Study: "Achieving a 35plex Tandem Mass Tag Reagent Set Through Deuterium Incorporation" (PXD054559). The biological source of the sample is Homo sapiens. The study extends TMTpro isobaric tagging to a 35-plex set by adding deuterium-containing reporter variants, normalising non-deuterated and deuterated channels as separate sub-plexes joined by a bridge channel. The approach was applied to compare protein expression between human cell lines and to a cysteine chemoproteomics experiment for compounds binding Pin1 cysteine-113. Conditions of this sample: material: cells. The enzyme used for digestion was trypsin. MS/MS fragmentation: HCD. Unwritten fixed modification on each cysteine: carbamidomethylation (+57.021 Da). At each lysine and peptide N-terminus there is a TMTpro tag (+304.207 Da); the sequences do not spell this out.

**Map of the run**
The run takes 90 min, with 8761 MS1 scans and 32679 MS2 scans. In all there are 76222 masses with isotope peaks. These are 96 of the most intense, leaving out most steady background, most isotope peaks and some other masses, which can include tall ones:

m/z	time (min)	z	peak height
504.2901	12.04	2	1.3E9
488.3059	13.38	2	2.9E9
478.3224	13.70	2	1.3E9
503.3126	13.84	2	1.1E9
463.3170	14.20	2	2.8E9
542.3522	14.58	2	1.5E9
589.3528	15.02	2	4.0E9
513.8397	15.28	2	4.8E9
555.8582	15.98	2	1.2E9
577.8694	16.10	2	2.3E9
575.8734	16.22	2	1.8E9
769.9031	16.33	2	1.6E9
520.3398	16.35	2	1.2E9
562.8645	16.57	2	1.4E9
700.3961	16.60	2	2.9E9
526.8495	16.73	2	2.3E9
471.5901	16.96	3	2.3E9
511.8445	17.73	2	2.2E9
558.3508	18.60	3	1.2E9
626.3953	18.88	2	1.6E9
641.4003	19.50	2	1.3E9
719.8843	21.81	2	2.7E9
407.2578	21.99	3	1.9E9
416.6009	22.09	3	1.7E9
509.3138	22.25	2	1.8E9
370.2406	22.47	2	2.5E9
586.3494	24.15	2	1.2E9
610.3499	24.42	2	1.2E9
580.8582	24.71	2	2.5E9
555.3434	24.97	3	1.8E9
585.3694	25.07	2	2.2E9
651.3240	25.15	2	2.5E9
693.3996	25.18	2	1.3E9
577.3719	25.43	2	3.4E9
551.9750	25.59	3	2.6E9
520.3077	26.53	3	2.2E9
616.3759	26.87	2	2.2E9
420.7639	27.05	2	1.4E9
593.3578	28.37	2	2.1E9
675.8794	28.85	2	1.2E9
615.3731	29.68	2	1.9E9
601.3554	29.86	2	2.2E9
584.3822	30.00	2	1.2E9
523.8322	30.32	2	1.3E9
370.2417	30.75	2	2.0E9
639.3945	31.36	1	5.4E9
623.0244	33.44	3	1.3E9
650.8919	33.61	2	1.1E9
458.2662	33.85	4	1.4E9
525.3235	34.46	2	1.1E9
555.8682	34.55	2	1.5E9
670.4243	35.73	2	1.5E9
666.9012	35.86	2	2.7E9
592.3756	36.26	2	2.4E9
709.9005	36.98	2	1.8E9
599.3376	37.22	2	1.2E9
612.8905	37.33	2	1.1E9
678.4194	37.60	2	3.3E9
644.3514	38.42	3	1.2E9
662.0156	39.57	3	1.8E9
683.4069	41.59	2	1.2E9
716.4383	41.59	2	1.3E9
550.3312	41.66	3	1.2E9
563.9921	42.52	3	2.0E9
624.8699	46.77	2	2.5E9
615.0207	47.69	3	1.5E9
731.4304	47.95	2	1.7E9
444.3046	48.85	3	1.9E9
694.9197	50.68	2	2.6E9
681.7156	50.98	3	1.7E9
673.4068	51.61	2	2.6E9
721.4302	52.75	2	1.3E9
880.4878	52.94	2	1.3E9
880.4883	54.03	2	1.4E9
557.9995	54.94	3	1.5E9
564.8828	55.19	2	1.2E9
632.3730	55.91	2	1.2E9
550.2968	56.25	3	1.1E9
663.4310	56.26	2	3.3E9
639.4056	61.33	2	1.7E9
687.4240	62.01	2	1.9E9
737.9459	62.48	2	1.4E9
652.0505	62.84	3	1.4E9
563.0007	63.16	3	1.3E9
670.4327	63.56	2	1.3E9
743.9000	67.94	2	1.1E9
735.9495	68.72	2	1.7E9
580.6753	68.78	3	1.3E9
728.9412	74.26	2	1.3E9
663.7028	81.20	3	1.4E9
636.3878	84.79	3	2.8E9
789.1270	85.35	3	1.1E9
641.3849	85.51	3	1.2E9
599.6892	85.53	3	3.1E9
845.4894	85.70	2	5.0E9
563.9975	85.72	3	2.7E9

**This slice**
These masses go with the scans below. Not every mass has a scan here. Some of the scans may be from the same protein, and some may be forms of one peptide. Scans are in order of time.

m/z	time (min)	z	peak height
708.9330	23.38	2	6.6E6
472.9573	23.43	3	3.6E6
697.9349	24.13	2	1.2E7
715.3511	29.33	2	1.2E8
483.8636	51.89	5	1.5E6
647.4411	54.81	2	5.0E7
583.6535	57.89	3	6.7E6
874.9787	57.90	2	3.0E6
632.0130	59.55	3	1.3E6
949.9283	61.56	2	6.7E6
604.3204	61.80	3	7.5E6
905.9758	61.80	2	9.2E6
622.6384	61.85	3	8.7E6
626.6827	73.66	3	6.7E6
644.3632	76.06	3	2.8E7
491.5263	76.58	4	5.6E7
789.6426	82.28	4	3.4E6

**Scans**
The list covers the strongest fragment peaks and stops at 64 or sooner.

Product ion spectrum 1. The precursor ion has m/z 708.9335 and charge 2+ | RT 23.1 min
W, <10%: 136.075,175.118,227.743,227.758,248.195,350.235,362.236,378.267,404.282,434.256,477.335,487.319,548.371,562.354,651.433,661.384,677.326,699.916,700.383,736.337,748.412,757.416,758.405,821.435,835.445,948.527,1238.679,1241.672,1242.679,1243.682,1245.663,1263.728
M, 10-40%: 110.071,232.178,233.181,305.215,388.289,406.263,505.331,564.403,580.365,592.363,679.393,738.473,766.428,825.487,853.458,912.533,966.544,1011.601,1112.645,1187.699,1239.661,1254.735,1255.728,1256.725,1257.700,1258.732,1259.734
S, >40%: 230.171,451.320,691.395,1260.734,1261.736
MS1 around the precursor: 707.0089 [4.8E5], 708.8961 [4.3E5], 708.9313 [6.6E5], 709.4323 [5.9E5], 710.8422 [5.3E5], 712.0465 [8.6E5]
Assigned peaks:
451.320,y1 +K
564.403,y2 +L
651.433,y3 +S
738.473,y4 +S
912.533,y6 +SS
1011.601,y7 +V
406.263,b1 +T
505.331,b2 +V
592.363,b3 +S
679.393,b4 +S
766.428,b5 +S
853.458,b6 +S
966.544,b7 +L
487.319,b2-H2O
661.384,b4-H2O
748.412,b5-H2O
835.445,b6-H2O
948.527,b7-H2O
378.267,a1
477.335,a2
305.215,tag ion
Ranked matches:
* TVSSSSLK, probability 0.99

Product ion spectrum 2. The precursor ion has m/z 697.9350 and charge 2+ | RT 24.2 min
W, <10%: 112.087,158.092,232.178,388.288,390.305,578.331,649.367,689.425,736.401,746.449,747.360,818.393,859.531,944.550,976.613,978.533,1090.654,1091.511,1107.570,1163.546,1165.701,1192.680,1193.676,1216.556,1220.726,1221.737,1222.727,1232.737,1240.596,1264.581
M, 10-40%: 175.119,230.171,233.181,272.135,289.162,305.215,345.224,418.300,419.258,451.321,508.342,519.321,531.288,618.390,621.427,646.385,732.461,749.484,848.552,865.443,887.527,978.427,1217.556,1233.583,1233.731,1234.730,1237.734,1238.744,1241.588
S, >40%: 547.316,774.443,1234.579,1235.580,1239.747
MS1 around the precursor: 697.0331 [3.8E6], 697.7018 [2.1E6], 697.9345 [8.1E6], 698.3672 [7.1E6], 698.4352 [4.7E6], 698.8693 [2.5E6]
Assigned peaks:
451.321,y1 +K
508.342,y2 +G
621.427,y3 +L
749.484,y4 +Q
848.552,y5 +V
976.613,y6 +Q
419.258,b1 +N
547.316,b2 +Q
646.385,b3 +V
774.443,b4 +Q
887.527,b5 +L
944.550,b6 +G
732.461,y4-NH3
519.321,a2
618.390,a3
746.449,a4
859.531,a5
689.425,parent-NH3^2
305.215,tag ion
Ranked matches:
* NQVQLGK, probability 0.99
Likely interfering peptide: ICASEIENR, charge 2, m/z 698.36; its peaks: y1 175.119, y2 289.162, y4 531.288, b2 578.331, b3 649.367, b4 736.401, y6 747.360, b5 865.443, y8 978.427, b7 1107.570

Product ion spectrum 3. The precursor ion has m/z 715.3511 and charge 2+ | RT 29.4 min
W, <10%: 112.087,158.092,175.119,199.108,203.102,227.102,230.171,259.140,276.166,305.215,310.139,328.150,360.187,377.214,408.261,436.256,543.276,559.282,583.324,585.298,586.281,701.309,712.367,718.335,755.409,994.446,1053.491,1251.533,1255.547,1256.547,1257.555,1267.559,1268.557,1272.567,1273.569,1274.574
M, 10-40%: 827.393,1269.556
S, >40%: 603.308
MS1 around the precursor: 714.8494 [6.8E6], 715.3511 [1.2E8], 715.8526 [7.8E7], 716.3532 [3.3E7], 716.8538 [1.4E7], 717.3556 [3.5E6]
Assigned peaks:
175.119,y1 +R
276.166,y2 +T
377.214,y3 +T
603.308,y5 +PE
718.335,y6 +D
994.446,y8 +FE
436.256,b1 +M
583.324,b2 +F
712.367,b3 +E
827.393,b4 +D
1053.491,b6 +PE
158.092,y1-NH3
259.140,y2-NH3
360.187,y3-NH3
585.298,y5-H2O
586.281,y5-NH3
701.309,y6-NH3
408.261,a1
199.108,int PE-CO
203.102,int TT
227.102,int PE
310.139,int PET-H2O
328.150,int PET
112.087,imm(R-NH3)
305.215,tag ion
Ranked matches:
* MFEDPETTR, probability 0.99

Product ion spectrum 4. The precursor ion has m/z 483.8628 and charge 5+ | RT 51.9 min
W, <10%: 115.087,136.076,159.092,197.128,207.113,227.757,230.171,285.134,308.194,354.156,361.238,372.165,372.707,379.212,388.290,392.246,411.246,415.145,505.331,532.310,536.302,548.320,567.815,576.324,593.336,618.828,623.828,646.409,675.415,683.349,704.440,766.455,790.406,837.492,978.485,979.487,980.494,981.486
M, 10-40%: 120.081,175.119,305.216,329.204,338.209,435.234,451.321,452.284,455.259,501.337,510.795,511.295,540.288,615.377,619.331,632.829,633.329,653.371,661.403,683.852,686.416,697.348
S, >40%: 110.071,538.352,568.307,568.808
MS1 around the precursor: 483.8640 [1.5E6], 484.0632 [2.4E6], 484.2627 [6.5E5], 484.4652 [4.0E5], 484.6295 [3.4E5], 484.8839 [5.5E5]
Assigned peaks:
451.321,y1 +K
538.352,y2 +S
675.415,y3 +H
338.209,y3^2
455.259,y5^2 +SF
576.324,y7^2 +EL
452.284,b1 +F
361.238,b3^2 +LR
510.795,b6^2 +PSD
568.307,b7^2 +D
632.829,b8^2 +E
697.348,b9^2 +E
329.204,y3-H2O^2
567.815,y7-NH3^2
704.440,b3-NH3
623.828,b8-H2O^2
285.134,int FH
354.156,int SFH-H2O
372.165,int SFH
415.145,int PSDD
110.071,imm(H)
120.081,imm(F)
305.216,tag ion
511.295,b6^2 M+1
568.808,b7^2 M+1
Ranked matches:
* FLRPSDDEELSFHSK, probability 0.98

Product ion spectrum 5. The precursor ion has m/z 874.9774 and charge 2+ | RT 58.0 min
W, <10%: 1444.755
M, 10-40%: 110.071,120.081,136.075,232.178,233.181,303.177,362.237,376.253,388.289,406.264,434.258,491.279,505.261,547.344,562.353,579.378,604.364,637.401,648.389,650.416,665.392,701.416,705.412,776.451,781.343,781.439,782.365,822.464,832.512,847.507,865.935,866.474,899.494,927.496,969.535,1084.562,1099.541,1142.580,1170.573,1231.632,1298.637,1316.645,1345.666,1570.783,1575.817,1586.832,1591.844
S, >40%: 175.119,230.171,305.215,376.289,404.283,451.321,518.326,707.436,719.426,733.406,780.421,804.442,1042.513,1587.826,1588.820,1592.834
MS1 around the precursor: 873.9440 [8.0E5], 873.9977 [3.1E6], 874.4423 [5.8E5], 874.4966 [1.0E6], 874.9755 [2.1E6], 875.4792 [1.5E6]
Assigned peaks:
451.321,y1 +K
579.378,y2 +Q
650.416,y3 +A
707.436,y4 +G
822.464,y5 +D
969.535,y6 +F
1084.562,y7 +D
1231.632,y8 +F
1345.666,y9 +N
404.283,b1 +V
518.326,b2 +N
665.392,b3 +F
780.421,b4 +D
927.496,b5 +F
1042.513,b6 +D
1099.541,b7 +G
1170.573,b8 +A
1298.637,b9 +Q
562.353,y2-NH3
376.289,a1
637.401,a3
899.494,a5
1142.580,a8
866.474,parent-NH3^2
120.081,imm(F)
305.215,tag ion
Ranked matches:
* VNFDFDGAQK, probability 0.99

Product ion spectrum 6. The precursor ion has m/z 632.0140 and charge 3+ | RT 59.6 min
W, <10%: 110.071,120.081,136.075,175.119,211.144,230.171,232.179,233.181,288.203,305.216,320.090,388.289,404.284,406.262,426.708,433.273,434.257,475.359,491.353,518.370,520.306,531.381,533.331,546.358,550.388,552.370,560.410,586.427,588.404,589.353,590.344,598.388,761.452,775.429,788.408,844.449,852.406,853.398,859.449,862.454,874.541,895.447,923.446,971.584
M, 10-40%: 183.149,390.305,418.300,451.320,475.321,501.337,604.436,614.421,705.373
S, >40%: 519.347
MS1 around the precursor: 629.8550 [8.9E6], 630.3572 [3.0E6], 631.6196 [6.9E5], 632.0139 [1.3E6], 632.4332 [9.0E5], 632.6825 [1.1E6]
Assigned peaks:
451.320,y1 +K
598.388,y2 +F
761.452,y3 +Y
874.541,y4 +I
971.584,y5 +P
434.257,b1 +E
533.331,b2 +V
590.344,b3 +G
705.373,b4 +D
852.406,b5 +M[Oxidation]
923.446,b6 +A
788.408,b5-CH4SO
859.449,b6-CH4SO
406.262,a1
895.447,a6
120.081,imm(F)
136.075,imm(Y)
305.216,tag ion
Ranked matches:
* EVGDM[Oxidation]APIYFK, probability 0.99

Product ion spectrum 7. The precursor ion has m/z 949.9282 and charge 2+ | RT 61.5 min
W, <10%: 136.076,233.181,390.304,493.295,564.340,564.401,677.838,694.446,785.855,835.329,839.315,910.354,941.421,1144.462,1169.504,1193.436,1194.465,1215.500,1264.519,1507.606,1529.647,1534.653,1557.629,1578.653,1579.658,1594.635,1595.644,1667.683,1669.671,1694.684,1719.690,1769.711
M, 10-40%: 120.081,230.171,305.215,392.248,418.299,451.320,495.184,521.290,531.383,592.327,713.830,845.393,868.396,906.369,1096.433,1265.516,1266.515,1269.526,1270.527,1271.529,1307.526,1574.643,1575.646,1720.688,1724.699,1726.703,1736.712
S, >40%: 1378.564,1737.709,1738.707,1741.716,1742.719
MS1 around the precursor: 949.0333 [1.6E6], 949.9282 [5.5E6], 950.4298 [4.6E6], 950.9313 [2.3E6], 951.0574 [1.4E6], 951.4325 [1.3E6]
Assigned peaks:
839.315,y7
910.354,y8 +A
1096.433,y9 +W
1307.526,y11 +PN
1378.564,y12 +A
1507.606,y13 +E
392.248,b1 +S
521.290,b2 +E
592.327,b3 +A
493.295,a2
941.421,parent-NH3^2
120.081,imm(F)
136.076,imm(Y)
305.215,tag ion
Ranked matches:
* SEAPNWATQDSGFY with a sodium ion in place of a proton (+21.982 Da) (unlocalised), probability 0.40
* anything else, probability 0.60

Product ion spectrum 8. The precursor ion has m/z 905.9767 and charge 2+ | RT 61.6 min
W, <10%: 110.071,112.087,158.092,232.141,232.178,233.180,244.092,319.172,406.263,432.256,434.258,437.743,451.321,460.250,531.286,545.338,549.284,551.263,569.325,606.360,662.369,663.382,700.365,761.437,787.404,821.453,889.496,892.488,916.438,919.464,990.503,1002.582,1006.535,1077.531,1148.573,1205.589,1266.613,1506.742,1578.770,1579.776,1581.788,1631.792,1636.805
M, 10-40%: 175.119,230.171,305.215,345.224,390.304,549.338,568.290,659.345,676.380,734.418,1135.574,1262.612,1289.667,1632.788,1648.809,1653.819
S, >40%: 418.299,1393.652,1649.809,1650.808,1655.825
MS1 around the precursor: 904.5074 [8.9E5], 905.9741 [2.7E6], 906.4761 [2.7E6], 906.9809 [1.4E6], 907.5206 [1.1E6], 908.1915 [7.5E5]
Assigned peaks:
175.119,y1 +R
232.141,y2 +G
319.172,y3 +S
432.256,y4 +L
545.338,y5 +L
676.380,y6 +M
919.464,y8 +NE
990.503,y9 +A
1077.531,y10 +S
1148.573,y11 +A
1205.589,y12 +G
1262.612,y13 +G
1393.652,y14 +M
418.299,b1 +I
549.338,b2 +M
606.360,b3 +G
663.382,b4 +G
734.418,b5 +A
821.453,b6 +S
892.488,b7 +A
1006.535,b8 +N
1135.574,b9 +E
1266.613,b10 +M
158.092,y1-NH3
390.304,a1
244.092,int NE
112.087,imm(R-NH3)
305.215,tag ion
Ranked matches:
* IMGGASANEMLLSGR, probability 0.99

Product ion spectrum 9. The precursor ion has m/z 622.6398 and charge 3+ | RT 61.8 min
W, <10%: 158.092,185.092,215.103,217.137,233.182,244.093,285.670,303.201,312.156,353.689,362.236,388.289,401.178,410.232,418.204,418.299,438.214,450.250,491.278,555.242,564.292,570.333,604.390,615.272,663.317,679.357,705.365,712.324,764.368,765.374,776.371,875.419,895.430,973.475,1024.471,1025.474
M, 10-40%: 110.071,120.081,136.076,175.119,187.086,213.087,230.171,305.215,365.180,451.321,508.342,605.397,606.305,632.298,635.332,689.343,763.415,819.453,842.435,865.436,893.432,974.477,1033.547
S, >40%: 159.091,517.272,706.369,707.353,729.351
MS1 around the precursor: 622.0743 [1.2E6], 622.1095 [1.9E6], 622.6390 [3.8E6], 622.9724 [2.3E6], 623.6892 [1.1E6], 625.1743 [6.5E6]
Assigned peaks:
175.119,y1 +R
418.204,y3 +NE
517.272,y4 +V
632.298,y5 +D
729.351,y6 +P
365.180,y6^2
842.435,y7 +L
973.475,y8 +M
362.236,b1 +G
491.278,b2 +E
606.305,b3 +D
707.353,b4 +T
893.432,b5 +W
1024.471,b6 +M
158.092,y1-NH3
401.178,y3-NH3
615.272,y5-NH3
712.324,y6-NH3
689.343,b4-H2O
875.419,b5-H2O
679.357,a4
865.436,a5
185.092,int PD-CO
213.087,int PD
215.103,int DV
244.093,int NE
312.156,int PDV
555.242,int PDVNE
159.091,imm(W)
305.215,tag ion
1025.474,b6 M+1
Ranked matches:
* GEDTWMLPDVNER, probability 0.99

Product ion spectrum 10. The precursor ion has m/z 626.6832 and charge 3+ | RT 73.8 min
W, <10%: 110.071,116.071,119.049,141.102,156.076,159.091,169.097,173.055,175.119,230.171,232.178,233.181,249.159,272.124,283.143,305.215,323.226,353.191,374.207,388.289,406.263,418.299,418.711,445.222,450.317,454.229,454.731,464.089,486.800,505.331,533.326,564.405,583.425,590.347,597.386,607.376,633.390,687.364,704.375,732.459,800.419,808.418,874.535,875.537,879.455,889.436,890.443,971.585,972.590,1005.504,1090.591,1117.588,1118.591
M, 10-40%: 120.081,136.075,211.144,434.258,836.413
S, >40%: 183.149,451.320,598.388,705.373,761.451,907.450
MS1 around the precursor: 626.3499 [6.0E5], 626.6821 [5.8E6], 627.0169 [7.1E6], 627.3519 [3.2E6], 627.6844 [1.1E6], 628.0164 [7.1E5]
Compared with scan 6, this peptide measures about 15.99 Da lighter. Recurring here: that scan's b2, b3, b4, y1, y2, y3, y4 and y5. Shifted by that mass: that scan's b5 to 836.413, b6 to 907.450.
Assigned peaks:
451.320,y1 +K
598.388,y2 +F
761.451,y3 +Y
874.535,y4 +I
971.585,y5 +P
434.258,b1 +E
533.326,b2 +V
590.347,b3 +G
705.373,b4 +D
836.413,b5 +M
907.450,b6 +A
1117.588,b8 +PI
687.364,b4-H2O
889.436,b6-H2O
406.263,a1
505.331,a2
808.418,a5
879.455,a6
141.102,int AP-CO
169.097,int AP
173.055,int GD
183.149,int PI-CO
211.144,int PI
272.124,int VGD
374.207,int PIY
120.081,imm(F)
136.075,imm(Y)
305.215,tag ion
875.537,y4 M+1
Ranked matches:
* EVGDMAPIYFK, probability 0.99

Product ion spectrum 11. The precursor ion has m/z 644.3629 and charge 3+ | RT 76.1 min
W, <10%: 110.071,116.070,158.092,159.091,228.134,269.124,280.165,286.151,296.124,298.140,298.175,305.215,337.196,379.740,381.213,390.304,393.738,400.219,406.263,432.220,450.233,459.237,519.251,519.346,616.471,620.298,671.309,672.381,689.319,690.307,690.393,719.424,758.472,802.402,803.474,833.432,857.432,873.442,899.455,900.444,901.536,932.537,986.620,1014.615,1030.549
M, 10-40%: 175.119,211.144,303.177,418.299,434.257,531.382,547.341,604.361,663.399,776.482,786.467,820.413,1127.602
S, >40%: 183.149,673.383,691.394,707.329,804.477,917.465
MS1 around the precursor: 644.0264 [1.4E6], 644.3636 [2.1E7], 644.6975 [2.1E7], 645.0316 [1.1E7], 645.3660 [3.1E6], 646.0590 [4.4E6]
Assigned peaks:
175.119,y1 +R
303.177,y2 +Q
432.220,y3 +E
519.251,y4 +S
620.298,y5 +T
707.329,y6 +S
820.413,y7 +L
917.465,y8 +P
459.237,y8^2
1030.549,y9 +L
1127.602,y10 +P
434.257,b1 +E
547.341,b2 +L
604.361,b3 +G
691.394,b4 +S
804.477,b5 +L
901.536,b6 +P
1014.615,b7 +L
158.092,y1-NH3
286.151,y2-NH3
689.319,y6-H2O
690.307,y6-NH3
802.402,y7-H2O
899.455,y8-H2O
900.444,y8-NH3
450.233,y8-H2O^2
673.383,b4-H2O
786.467,b5-H2O
406.263,a1
519.346,a2
663.399,a4
776.482,a5
986.620,a7
183.149,int LP-CO
211.144,int LP
280.165,int SLP-H2O
298.175,int SLP
305.215,tag ion
Ranked matches:
* ELGSLPLPLSTSEQR, probability 0.99

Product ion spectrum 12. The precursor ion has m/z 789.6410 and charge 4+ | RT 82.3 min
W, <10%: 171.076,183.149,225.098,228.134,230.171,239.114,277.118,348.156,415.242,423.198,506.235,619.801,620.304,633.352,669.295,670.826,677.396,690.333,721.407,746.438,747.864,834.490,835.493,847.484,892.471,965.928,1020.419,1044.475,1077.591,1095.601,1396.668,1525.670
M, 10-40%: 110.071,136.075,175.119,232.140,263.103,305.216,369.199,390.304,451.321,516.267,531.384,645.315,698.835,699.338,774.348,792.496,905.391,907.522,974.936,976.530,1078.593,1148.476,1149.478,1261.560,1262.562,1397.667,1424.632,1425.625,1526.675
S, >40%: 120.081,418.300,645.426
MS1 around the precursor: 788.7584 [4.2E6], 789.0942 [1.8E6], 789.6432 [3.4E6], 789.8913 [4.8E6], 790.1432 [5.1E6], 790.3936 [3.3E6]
Assigned peaks:
175.119,y1 +R
232.140,y2 +G
369.199,y3 +H
516.267,y4 +F
645.315,y5 +E
774.348,y6 +E
905.391,y7 +M
1020.419,y8 +D
1148.476,y10 +GA
1261.560,y11 +L
1424.632,y12 +Y
1525.670,y13 +T
418.300,b1 +I
531.384,b2 +I
645.426,b3 +N
792.496,b4 +F
907.522,b5 +D
1095.601,b7 +TS
965.928,y17-NH3^2
1077.591,b7-H2O
390.304,a1
225.098,int SH
228.134,int IN
239.114,int HT
263.103,int FD
277.118,int EF
423.198,int PTSH
110.071,imm(H)
120.081,imm(F)
136.075,imm(Y)
305.216,tag ion
1078.593,b7-H2O M+1
1149.478,y10 M+1
1262.562,y11 M+1
1425.625,y12 M+1
1526.675,y13 M+1
Ranked matches:
* IINFDTSLPTSHTYLGADMEEFHGR, probability 0.99

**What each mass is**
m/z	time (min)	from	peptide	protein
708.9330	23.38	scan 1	TVSSSSLK	CWF19L2
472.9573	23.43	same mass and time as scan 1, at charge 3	TVSSSSLK	CWF19L2
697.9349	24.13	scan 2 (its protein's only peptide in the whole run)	NQVQLGK	SASS6 (rests on one peptide)
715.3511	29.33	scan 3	MFEDPETTR	EIF3E
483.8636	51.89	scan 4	FLRPSDDEELSFHSK	CWF19L2
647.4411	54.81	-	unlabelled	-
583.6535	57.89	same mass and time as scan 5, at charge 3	VNFDFDGAQK	EIF3E
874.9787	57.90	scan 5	VNFDFDGAQK	EIF3E
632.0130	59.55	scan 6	EVGDM[Oxidation]APIYFK	CWF19L2
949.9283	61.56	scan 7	SEAPNWATQDSGFY, carrying a sodium ion in place of a proton (+21.982 Da) at an undetermined site (only a guess)	EIF3E, if the peptide is right
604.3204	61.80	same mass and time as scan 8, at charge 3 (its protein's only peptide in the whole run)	IMGGASANEMLLSGR	CDYL (rests on one peptide)
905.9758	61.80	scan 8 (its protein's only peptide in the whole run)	IMGGASANEMLLSGR	CDYL (rests on one peptide)
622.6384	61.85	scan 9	GEDTWMLPDVNER	CWF19L2
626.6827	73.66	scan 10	EVGDMAPIYFK	CWF19L2
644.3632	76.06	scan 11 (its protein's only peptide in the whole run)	ELGSLPLPLSTSEQR	STX12 (rests on one peptide)
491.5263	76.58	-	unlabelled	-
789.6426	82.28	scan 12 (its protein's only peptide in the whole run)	IINFDTSLPTSHTYLGADMEEFHGR	CRBN (rests on one peptide)

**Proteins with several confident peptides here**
- Scans 1, 4, 6, 9 and 10: 4 peptides of CWF19-like protein 2 (CWF19L2, Q2TBE0). These scans cover residues 54-66, 164-171, 368-382 and 776-786 of its 894 residues.
- Scans 3 and 5: 2 peptides of Eukaryotic translation initiation factor 3 subunit E (EIF3E, P60228). These scans cover residues 94-102 and 301-310 of its 445 residues. Scan 7 may belong here too.